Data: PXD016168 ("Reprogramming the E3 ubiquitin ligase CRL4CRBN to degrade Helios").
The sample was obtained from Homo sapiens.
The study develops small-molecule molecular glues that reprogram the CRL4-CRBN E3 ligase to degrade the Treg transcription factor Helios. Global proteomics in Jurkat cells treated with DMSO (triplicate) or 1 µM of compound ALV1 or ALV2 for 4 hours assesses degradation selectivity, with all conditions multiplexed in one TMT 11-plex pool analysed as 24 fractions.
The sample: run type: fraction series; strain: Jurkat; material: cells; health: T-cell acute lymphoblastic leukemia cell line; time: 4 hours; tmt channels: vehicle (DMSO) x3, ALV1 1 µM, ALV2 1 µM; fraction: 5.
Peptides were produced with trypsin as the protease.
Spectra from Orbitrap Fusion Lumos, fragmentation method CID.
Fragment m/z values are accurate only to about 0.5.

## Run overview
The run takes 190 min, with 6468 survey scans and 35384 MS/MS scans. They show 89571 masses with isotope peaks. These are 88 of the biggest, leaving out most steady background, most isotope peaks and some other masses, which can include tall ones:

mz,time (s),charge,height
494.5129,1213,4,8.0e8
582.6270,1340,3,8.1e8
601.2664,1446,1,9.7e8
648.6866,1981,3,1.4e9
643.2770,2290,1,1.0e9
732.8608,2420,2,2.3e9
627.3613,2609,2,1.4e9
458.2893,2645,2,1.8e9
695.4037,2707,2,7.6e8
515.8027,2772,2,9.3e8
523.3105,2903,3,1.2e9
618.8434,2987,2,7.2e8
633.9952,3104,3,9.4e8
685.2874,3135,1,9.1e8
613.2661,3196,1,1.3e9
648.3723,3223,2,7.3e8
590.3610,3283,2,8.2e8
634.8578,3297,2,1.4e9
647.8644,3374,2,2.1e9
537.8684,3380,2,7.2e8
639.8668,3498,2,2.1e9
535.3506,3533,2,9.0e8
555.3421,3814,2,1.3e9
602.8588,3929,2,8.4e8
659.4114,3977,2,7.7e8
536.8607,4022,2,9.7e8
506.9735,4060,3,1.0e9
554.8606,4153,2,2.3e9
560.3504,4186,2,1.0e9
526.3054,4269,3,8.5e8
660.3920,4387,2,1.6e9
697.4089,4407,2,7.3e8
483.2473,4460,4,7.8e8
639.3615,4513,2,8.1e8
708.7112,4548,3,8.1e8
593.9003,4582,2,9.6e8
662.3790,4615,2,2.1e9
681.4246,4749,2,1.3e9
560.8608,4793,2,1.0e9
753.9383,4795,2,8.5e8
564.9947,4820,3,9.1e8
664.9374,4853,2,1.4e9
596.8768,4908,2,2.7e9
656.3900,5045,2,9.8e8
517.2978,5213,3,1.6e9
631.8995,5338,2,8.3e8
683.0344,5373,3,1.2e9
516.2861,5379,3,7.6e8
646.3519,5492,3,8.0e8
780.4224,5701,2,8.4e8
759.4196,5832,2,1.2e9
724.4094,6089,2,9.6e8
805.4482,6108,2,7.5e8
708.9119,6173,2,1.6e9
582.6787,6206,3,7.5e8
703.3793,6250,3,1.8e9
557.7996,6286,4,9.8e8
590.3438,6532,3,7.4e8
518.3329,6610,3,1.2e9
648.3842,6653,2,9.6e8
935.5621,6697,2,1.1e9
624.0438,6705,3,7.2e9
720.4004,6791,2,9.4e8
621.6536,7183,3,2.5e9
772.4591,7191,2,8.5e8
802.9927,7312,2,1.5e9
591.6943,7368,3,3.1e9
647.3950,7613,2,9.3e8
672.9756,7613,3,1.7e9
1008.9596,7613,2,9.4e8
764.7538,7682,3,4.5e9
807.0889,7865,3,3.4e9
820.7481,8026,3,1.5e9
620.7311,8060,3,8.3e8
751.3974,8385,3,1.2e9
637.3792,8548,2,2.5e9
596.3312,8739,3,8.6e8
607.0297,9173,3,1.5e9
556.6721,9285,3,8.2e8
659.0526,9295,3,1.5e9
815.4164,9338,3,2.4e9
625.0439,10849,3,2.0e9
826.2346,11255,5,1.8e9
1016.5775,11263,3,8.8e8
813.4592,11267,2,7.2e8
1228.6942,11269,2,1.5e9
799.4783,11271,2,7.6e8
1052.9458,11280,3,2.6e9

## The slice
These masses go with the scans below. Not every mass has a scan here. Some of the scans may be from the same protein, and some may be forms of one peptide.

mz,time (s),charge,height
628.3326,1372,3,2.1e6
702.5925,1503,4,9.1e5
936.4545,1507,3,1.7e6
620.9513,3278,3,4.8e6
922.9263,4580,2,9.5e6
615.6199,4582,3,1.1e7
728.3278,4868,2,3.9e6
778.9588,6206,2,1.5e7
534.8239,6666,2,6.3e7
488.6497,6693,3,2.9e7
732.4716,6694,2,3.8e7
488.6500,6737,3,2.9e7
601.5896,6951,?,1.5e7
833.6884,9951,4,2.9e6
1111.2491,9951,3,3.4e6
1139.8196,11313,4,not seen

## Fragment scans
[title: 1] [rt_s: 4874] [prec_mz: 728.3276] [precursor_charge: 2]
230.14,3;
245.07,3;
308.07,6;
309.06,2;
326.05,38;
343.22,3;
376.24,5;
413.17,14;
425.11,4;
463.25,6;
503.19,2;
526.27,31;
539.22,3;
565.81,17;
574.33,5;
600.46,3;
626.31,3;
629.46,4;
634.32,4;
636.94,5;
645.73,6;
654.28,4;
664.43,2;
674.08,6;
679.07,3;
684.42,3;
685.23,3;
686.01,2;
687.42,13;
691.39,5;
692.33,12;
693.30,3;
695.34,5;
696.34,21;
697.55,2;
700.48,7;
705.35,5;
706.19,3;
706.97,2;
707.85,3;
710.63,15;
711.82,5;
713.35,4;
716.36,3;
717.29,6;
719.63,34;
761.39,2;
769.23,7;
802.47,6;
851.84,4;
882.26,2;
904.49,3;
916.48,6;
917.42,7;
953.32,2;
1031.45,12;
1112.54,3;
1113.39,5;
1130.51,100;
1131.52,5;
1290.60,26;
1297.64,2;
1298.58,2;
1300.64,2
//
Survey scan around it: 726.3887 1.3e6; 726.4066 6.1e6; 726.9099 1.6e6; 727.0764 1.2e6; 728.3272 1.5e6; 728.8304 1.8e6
Peak annotations: {"y(2)": 326.05, "y(3)": 425.11, "y(4)": 539.22, "y(5)": 654.28, "y(6)": 769.23, "y(7)": 882.26, "y(8)": 953.32, "y(9)": 1113.39, "b(1)": 343.22, "b(2)": 503.19, "b(3)": 574.33, "b(4)": 687.42, "b(5)": 802.47, "b(6)": 917.42, "b(7)": 1031.45, "b(8)": 1130.51, "b(9)": 1290.60, "y(2)-H2O": 308.07, "b(8)-H2O": 1112.54, "precursor-H2O^2": 719.63, "b(8) isotope": 1131.52}
What it could be:
  [+229.1629]-IC[+57.0215]ALDDNVC[+57.0215]M[+15.9949] (prob. 99%)
From: Proteasome subunit alpha type-7 (PSMA7, O14818)

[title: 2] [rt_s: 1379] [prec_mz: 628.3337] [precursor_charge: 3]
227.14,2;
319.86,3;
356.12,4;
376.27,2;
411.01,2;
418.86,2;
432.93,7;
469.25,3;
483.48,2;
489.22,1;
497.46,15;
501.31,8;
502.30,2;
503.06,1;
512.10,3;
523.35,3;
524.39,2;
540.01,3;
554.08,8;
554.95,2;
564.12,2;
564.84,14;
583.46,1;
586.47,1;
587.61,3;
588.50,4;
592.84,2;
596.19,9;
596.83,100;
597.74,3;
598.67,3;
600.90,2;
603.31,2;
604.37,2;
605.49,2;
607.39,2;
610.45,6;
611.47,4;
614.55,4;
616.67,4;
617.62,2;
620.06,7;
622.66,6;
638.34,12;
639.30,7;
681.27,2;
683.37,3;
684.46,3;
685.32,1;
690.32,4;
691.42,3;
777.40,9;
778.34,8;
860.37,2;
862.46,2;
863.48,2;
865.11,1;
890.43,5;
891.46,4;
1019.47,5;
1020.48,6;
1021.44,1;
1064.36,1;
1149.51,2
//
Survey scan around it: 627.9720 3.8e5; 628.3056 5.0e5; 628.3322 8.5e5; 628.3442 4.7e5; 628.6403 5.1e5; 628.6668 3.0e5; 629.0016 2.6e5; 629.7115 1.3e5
Peak annotations: {"y(5)": 603.31, "y(6)": 690.32, "y(7)": 777.40, "y(8)": 890.43, "y(9)": 1019.47, "b(3)": 501.31, "b(4)": 638.34, "b(4)^2": 319.86, "b(7)^2": 497.46, "b(8)^2": 554.08, "b(9)^2": 596.83, "b(3) isotope": 502.30}
What it could be:
  [+229.1629]-SIAHPEEISSNSQVR (prob. 99%)
From: ZZ-type zinc finger-containing protein 3 (ZZZ3, Q8IYH5)

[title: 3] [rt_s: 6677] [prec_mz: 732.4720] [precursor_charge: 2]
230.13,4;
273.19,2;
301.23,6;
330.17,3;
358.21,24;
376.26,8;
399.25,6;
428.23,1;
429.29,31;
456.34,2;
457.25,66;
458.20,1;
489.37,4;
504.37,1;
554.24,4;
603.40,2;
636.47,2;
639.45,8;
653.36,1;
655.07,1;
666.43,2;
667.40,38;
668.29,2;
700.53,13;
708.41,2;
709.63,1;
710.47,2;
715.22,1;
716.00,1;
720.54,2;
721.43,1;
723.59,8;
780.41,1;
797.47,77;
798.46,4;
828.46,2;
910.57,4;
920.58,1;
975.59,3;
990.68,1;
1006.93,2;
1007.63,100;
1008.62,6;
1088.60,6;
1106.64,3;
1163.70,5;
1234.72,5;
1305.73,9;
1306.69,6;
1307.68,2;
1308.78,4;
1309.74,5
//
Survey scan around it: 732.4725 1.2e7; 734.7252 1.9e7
Peak annotations: {"y(1)": 376.26, "y(2)": 489.37, "y(3)": 603.40, "y(4)": 700.53, "y(5)": 797.47, "y(5)^2": 399.25, "y(6)": 910.57, "y(7)": 1007.63, "y(8)": 1106.64, "y(9)": 1163.70, "b(1)": 301.23, "b(2)": 358.21, "b(3)": 457.25, "b(4)": 554.24, "b(5)": 667.40, "b(8)": 975.59, "b(9)": 1088.60, "a(1)": 273.19, "a(2)": 330.17, "a(3)": 429.29, "a(5)": 639.45, "precursor-H2O^2": 723.59, "b(3) isotope": 458.20, "b(5) isotope": 668.29, "y(5) isotope": 798.46, "y(7) isotope": 1008.62}
What it could be:
  [+229.1629]-AGVPLPPNLK[+229.1629] (prob. 99%)
From: Protein SON (SON, P18583)

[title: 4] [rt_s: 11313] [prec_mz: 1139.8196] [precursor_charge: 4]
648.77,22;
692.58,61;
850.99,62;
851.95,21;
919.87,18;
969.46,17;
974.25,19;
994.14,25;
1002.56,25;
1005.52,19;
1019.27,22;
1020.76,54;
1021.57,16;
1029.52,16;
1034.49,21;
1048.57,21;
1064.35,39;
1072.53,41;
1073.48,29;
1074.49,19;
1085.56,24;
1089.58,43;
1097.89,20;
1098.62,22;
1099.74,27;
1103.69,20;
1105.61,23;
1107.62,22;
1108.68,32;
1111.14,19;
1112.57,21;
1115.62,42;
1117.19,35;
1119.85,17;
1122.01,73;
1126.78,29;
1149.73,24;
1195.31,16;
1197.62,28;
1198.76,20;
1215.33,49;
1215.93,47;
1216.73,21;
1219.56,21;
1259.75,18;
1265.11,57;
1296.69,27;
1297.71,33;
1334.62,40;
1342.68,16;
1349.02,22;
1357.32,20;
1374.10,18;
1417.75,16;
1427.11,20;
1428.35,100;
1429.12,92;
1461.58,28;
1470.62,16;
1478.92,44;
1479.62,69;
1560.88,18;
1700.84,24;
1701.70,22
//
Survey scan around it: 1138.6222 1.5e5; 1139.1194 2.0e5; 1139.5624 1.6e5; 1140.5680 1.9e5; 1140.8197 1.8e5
Peak annotations: {"y(10)": 1072.53, "y(11)": 1219.56, "y(12)": 1334.62, "y(19)^2": 1020.76, "y(22)^2": 1215.33, "y(26)^2": 1428.35, "y(27)^2": 1478.92, "b(8)": 1098.62, "b(9)": 1197.62, "b(10)": 1296.69, "b(14)": 1700.84, "y(10) isotope": 1073.48, "b(9) isotope": 1198.76, "b(14) isotope": 1701.70}
What it could be:
  [+229.1629]-VLEPSETLVVSSETPTEVYPEPSTSTTMDFPESSAIEALR isolated at M+1 (prob. 90%)
From: Protein SON (SON, P18583)

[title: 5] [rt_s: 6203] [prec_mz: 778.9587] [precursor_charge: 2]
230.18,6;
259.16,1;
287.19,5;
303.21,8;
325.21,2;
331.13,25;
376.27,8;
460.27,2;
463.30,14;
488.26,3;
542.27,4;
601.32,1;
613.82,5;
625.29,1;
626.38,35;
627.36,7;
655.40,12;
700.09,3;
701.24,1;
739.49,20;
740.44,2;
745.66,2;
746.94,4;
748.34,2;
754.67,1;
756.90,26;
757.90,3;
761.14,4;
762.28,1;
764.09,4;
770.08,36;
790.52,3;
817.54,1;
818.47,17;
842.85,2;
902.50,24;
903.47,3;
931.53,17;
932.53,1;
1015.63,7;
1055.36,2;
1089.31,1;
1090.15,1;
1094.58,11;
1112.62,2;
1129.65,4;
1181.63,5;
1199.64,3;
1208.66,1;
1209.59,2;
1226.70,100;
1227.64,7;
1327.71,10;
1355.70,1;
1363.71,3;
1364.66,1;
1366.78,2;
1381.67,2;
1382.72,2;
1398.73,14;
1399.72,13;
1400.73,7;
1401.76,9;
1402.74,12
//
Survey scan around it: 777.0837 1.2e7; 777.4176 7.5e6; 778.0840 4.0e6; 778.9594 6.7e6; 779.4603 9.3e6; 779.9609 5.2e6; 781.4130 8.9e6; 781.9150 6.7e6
Peak annotations: {"y(1)": 376.27, "y(2)": 463.30, "y(3)": 626.38, "y(4)": 739.49, "y(5)": 902.50, "y(6)": 1015.63, "y(7)": 1129.65, "y(8)": 1226.70, "y(8)^2": 613.82, "b(1)": 331.13, "b(3)": 542.27, "b(4)": 655.40, "b(5)": 818.47, "b(6)": 931.53, "b(7)": 1094.58, "b(8)": 1181.63, "y(8)-H2O": 1208.66, "a(1)": 303.21, "a(5)": 790.52, "precursor-H2O^2": 770.08, "y(4) isotope": 740.44, "y(5) isotope": 903.47, "b(6) isotope": 932.53, "y(8) isotope": 1227.64}
What it could be:
  [+229.1629]-TPNLYIYSK[+229.1629] (prob. 99%)
From: ZZ-type zinc finger-containing protein 3 (ZZZ3, Q8IYH5)

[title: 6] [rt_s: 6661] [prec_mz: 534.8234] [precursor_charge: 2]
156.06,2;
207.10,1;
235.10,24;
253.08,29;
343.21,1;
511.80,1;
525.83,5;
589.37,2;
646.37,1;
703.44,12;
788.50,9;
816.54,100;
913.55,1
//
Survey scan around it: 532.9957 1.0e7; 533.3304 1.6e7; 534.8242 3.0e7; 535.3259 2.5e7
Peak annotations: {"b(3)": 589.37, "b(4)": 646.37, "precursor-H2O^2": 525.83}
What it could be:
  [+229.1629]-FIVGFTR (prob. 90%)
From: C-C motif chemokine 20 (CCL20, P78556) (or a close relative)

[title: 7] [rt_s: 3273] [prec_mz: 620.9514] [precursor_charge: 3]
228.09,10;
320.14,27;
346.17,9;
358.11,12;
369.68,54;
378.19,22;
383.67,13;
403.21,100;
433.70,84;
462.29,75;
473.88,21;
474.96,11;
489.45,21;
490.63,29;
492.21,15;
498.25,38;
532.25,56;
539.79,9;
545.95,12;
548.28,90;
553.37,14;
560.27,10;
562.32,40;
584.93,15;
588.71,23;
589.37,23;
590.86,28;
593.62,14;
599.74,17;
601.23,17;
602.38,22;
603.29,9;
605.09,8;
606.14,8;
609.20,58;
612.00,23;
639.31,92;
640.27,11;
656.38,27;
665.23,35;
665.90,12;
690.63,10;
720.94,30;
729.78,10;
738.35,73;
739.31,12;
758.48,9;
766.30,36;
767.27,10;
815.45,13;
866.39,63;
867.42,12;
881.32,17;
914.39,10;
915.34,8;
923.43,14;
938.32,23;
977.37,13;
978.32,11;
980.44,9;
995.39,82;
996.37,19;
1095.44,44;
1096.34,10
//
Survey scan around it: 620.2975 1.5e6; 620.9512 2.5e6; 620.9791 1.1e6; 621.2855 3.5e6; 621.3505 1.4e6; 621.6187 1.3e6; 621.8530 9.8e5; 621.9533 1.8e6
Peak annotations: {"y(3)": 346.17, "y(4)": 403.21, "y(5)": 532.25, "y(7)": 766.30, "y(7)^2": 383.67, "y(8)": 881.32, "y(9)": 938.32, "y(10)": 995.39, "y(10)^2": 498.25, "y(11)^2": 562.32, "y(12)^2": 612.00, "b(2)": 492.21, "b(3)": 639.31, "b(4)": 738.35, "b(5)": 866.39, "b(6)": 923.43, "b(7)": 980.44, "b(7)^2": 490.63, "b(8)": 1095.44, "b(8)^2": 548.28, "b(10)^2": 665.23, "b(11)^2": 729.78, "b(12)^2": 758.48, "b(13)^2": 815.45, "y(6)-H2O": 601.23, "b(10)-H2O^2": 656.38, "b(11)-H2O^2": 720.94, "b(3) isotope": 640.27, "b(4) isotope": 739.31, "y(7) isotope": 767.27, "b(5) isotope": 867.42, "y(10) isotope": 996.37, "b(8) isotope": 1096.34}
What it could be:
  [+229.1629]-DFM[+15.9949]VQGGDFSEGNGR (prob. 99%)
From: Peptidyl-prolyl cis-trans isomerase G (PPIG, Q13427)

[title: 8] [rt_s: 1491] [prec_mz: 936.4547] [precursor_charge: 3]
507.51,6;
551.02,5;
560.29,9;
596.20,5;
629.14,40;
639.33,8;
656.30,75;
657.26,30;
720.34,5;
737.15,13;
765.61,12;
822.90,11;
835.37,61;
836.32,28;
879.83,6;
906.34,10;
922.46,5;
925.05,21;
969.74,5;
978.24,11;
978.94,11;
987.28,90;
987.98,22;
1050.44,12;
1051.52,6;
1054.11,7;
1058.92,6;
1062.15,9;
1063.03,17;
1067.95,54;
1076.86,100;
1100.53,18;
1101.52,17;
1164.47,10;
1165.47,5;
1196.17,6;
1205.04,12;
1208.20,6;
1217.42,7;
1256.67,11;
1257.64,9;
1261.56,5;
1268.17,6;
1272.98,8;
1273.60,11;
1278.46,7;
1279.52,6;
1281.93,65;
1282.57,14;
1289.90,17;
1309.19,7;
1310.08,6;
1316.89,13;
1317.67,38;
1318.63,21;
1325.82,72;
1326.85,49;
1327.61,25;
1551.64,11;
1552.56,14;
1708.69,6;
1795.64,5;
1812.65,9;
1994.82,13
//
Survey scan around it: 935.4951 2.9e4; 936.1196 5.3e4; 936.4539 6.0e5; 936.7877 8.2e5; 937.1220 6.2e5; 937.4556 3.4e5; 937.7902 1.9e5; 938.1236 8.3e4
Peak annotations: {"y(6)": 656.30, "y(7)^2": 507.51, "y(8)": 1100.53, "y(8)^2": 551.02, "y(10)": 1256.67, "y(10)^2": 629.14, "y(12)^2": 737.15, "y(13)^2": 765.61, "y(14)^2": 822.90, "y(15)^2": 879.83, "y(17)^2": 987.28, "y(20)^2": 1205.04, "b(3)": 560.29, "b(4)": 720.34, "b(5)": 835.37, "b(6)": 922.46, "b(7)": 1050.44, "b(8)": 1164.47, "b(9)": 1278.46, "b(12)": 1551.64, "b(16)^2": 1076.86, "b(19)^2": 1217.42, "b(20)^2": 1281.93, "b(21)^2": 1316.89, "y(6)-NH3": 639.33, "y(17)-H2O^2": 978.24, "b(19)-H2O^2": 1208.20, "b(16)-H2O^2 or b(16)-NH3^2": 1067.95, "b(20)-H2O^2 or b(20)-NH3^2": 1272.98, "y(6) isotope": 657.26, "b(5) isotope": 836.32, "b(7) isotope": 1051.52, "b(8) isotope": 1165.47, "y(10) isotope": 1257.64, "b(9) isotope": 1279.52}
What it could be:
  [+229.1629]-GIC[+57.0215]C[+57.0215]DSQNNGSEGVSK[+229.1629]PPSEAR (prob. 99%)
From: ZZ-type zinc finger-containing protein 3 (ZZZ3, Q8IYH5)

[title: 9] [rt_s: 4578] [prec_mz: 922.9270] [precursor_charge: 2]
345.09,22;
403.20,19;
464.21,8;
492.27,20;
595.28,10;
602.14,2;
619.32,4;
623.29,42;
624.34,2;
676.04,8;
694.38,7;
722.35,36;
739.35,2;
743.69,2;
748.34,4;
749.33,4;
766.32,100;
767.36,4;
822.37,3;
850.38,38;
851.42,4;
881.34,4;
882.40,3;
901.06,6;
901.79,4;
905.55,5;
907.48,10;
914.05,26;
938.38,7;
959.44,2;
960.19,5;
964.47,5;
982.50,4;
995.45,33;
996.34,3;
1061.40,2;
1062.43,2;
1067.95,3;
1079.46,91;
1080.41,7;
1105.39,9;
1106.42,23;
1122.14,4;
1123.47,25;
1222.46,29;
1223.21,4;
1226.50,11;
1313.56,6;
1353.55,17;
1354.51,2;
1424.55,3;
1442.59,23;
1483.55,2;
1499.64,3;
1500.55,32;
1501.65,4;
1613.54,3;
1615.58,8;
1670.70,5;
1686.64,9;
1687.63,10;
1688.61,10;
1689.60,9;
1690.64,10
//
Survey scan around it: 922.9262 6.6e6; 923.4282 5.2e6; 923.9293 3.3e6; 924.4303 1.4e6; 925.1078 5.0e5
Against scan 7, this peptide measures about 15.99 Da lighter. The peaks in common include that scan's b(2), y(4), y(7), y(8), y(9) and y(10). Shifted by that mass: that scan's b(3) to 623.29, b(4) to 722.35, b(5) to 850.38, b(6) to 907.48, b(7) to 964.47.
Peak annotations: {"y(4)": 403.20, "y(6)": 619.32, "y(7)": 766.32, "y(8)": 881.34, "y(9)": 938.38, "y(10)": 995.45, "y(11)": 1123.47, "y(12)": 1222.46, "y(13)": 1353.55, "y(14)": 1500.55, "b(1)": 345.09, "b(2)": 492.27, "b(3)": 623.29, "b(4)": 722.35, "b(5)": 850.38, "b(6)": 907.48, "b(7)": 964.47, "b(8)": 1079.46, "b(9)": 1226.50, "b(10)": 1313.56, "b(11)": 1442.59, "b(12)": 1499.64, "b(13)": 1613.54, "b(14)": 1670.70, "y(6)-NH3": 602.14, "y(7)-H2O": 748.34, "y(7)-NH3": 749.33, "y(11)-H2O": 1105.39, "y(11)-NH3": 1106.42, "y(14)-NH3": 1483.55, "b(8)-H2O": 1061.40, "b(8)-NH3": 1062.43, "b(11)-H2O": 1424.55, "a(2)": 464.21, "a(3)": 595.28, "a(4)": 694.38, "a(5)": 822.37, "precursor-H2O^2": 914.05, "b(3) isotope": 624.34, "y(7) isotope": 767.36, "b(5) isotope": 851.42, "y(10) isotope": 996.34, "b(8) isotope": 1080.41, "y(13) isotope": 1354.51, "y(14) isotope": 1501.65}
What it could be:
  [+229.1629]-DFMVQGGDFSEGNGR (prob. 99%)
From: Peptidyl-prolyl cis-trans isomerase G (PPIG, Q13427)

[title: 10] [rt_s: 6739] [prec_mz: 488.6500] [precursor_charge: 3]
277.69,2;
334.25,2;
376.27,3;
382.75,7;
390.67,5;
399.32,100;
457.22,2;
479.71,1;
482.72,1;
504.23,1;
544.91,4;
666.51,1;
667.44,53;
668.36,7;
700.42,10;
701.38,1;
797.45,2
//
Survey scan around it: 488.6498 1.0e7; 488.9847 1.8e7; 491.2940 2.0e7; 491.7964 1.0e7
Same neutral mass as scan 3, in a different charge state. Shared peaks include scan 3's b(3), b(5), y(1), y(4), y(5) and y(5)^2.
Peak annotations: {"y(1)": 376.27, "y(4)": 700.42, "y(5)": 797.45, "y(5)^2": 399.32, "b(3)": 457.22, "b(5)": 667.44, "b(5)^2": 334.25, "b(6)^2": 382.75, "b(5) isotope": 668.36, "y(4) isotope": 701.38}
What it could be:
  [+229.1629]-AGVPLPPNLK[+229.1629] (prob. 90%)
From: Protein SON (SON, P18583)

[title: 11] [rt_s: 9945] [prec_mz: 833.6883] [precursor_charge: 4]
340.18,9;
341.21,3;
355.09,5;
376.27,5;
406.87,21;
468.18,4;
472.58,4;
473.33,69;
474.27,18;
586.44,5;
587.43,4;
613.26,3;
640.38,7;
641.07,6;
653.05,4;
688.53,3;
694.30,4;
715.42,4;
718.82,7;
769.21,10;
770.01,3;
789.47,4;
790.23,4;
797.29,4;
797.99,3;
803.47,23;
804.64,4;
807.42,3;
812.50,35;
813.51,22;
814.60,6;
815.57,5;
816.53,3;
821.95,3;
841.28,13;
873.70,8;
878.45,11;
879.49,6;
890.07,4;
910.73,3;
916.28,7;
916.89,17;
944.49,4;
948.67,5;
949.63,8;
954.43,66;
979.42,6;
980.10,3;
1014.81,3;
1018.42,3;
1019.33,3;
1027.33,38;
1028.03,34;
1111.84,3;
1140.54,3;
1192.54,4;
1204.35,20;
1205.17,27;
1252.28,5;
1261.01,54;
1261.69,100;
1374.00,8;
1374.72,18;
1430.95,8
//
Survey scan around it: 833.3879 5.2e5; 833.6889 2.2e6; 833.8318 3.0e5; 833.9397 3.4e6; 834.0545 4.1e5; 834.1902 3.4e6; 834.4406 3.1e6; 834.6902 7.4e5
Peak annotations: {"y(1)": 376.27, "y(2)": 473.33, "y(3)": 586.44, "y(4)": 715.42, "y(5)": 812.50, "y(5)^2": 406.87, "y(9)^2": 640.38, "y(11)^2": 769.21, "y(16)^2": 1014.81, "b(3)": 340.18, "b(4)": 468.18, "b(8)": 878.45, "b(15)^2": 789.47, "b(19)^2": 1027.33, "b(22)^2": 1204.35, "b(23)^2": 1261.01, "y(9)-H2O": 1261.69, "y(2) isotope": 474.27, "y(5) isotope": 813.51, "b(8) isotope": 879.49}
What it could be:
  LPEQPVDVPSEIADSSMTRPQELPELPK[+229.1629] (prob. 99%)
From: Protein SON (SON, P18583)

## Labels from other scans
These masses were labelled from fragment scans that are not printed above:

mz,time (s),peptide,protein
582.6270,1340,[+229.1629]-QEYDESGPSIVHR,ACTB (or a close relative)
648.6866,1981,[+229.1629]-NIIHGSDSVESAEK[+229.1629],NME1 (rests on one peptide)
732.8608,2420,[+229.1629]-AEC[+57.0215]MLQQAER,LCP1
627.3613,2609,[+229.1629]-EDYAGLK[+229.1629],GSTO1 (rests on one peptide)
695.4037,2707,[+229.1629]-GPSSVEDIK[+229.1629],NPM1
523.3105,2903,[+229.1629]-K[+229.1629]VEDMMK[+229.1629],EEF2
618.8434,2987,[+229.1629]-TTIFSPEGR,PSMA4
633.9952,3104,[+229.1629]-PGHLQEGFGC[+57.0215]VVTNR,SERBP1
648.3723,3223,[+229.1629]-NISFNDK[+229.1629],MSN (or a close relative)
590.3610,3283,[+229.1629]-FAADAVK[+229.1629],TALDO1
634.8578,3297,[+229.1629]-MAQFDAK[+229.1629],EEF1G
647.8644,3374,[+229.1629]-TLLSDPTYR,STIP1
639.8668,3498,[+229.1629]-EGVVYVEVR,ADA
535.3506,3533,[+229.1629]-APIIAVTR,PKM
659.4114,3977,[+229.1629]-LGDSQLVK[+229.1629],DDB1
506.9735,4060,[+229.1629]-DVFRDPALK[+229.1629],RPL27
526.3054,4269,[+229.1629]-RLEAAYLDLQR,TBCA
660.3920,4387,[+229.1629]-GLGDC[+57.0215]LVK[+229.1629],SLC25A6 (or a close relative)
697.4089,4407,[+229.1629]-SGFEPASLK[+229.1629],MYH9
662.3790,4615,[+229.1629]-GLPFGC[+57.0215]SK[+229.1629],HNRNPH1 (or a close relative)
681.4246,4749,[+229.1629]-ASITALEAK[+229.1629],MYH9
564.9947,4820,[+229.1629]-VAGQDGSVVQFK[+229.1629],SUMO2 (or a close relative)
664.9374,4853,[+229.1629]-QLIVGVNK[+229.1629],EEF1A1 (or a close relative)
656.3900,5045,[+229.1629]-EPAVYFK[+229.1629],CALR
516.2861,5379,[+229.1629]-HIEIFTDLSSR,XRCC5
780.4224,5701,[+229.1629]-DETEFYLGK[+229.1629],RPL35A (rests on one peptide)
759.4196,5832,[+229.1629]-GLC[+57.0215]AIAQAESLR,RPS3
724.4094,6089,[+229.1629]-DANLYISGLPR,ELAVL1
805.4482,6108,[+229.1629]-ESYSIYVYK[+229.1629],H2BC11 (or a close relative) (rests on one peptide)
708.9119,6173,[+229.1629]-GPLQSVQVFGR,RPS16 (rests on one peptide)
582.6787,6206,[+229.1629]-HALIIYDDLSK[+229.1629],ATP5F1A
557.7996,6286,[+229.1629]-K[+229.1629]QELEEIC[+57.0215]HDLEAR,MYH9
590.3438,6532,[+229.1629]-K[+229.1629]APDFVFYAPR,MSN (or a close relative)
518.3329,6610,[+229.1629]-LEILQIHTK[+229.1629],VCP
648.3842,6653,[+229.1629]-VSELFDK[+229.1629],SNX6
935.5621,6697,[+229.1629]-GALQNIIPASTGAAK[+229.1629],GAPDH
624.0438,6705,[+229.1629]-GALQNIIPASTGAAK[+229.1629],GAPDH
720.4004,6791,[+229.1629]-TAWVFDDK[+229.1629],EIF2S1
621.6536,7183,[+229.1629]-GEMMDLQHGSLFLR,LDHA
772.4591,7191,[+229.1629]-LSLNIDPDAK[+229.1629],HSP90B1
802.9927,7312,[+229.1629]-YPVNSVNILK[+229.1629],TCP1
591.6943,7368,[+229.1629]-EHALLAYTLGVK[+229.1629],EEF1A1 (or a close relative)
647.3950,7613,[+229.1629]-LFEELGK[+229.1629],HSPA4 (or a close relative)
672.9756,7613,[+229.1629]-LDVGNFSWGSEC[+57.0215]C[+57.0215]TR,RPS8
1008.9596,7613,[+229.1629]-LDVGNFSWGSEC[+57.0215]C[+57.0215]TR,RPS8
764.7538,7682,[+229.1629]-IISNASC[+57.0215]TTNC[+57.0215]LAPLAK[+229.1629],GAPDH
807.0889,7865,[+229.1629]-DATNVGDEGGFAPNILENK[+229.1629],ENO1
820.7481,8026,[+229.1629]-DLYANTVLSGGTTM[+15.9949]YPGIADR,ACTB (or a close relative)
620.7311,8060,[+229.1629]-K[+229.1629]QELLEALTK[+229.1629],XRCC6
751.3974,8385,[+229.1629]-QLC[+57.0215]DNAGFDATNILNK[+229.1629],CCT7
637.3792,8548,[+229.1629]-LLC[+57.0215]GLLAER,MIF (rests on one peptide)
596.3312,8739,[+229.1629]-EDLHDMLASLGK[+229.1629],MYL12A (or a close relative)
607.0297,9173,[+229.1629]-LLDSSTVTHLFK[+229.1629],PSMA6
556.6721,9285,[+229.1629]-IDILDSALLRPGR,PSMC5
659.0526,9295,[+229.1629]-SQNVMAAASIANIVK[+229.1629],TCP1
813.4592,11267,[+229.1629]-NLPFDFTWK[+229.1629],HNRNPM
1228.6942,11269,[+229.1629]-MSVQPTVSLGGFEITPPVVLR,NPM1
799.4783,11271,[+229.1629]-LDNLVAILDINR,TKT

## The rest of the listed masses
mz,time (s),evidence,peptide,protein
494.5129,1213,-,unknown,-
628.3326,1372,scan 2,[+229.1629]-SIAHPEEISSNSQVR,ZZZ3
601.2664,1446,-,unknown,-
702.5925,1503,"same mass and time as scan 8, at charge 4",[+229.1629]-GIC[+57.0215]C[+57.0215]DSQNNGSEGVSK[+229.1629]PPSEAR,ZZZ3
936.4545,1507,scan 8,[+229.1629]-GIC[+57.0215]C[+57.0215]DSQNNGSEGVSK[+229.1629]PPSEAR,ZZZ3
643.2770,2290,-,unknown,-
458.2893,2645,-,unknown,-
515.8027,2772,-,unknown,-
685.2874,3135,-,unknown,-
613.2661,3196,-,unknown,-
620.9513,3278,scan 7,[+229.1629]-DFM[+15.9949]VQGGDFSEGNGR,PPIG
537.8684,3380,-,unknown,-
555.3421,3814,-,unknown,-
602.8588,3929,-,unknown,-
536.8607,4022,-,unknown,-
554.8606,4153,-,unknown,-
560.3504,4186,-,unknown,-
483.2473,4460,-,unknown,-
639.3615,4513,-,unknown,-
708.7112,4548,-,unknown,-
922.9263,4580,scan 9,[+229.1629]-DFMVQGGDFSEGNGR,PPIG
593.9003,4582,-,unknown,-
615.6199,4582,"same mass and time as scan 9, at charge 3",[+229.1629]-DFMVQGGDFSEGNGR,PPIG
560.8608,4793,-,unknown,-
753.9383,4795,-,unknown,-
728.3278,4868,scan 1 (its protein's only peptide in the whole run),[+229.1629]-IC[+57.0215]ALDDNVC[+57.0215]M[+15.9949],PSMA7 (rests on one peptide)
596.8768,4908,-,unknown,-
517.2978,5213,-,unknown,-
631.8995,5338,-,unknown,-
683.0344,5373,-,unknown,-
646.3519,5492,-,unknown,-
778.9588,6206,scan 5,[+229.1629]-TPNLYIYSK[+229.1629],ZZZ3
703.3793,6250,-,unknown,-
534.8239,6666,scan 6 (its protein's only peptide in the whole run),[+229.1629]-FIVGFTR,CCL20 (or a close relative) (rests on one peptide)
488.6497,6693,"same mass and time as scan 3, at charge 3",[+229.1629]-AGVPLPPNLK[+229.1629],SON
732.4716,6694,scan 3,[+229.1629]-AGVPLPPNLK[+229.1629],SON
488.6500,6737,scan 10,[+229.1629]-AGVPLPPNLK[+229.1629],SON
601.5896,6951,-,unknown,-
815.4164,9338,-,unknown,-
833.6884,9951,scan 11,LPEQPVDVPSEIADSSMTRPQELPELPK[+229.1629],SON
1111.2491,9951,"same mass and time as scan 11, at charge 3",LPEQPVDVPSEIADSSMTRPQELPELPK[+229.1629],SON
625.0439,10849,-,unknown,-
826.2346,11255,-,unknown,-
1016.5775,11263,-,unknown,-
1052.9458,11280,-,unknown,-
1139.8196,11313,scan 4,[+229.1629]-VLEPSETLVVSSETPTEVYPEPSTSTTMDFPESSAIEALR isolated at M+1,SON

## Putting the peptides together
- Scans 2, 5 and 8: 3 peptides of ZZ-type zinc finger-containing protein 3 (ZZZ3, Q8IYH5). These scans cover residues 32-46, 439-460 and 717-725 of its 903 residues.
- Scans 3, 4, 10 and 11: 3 peptides of Protein SON (SON, P18583). These scans cover residues 299-366 and 2073-2082 of its 2426 residues.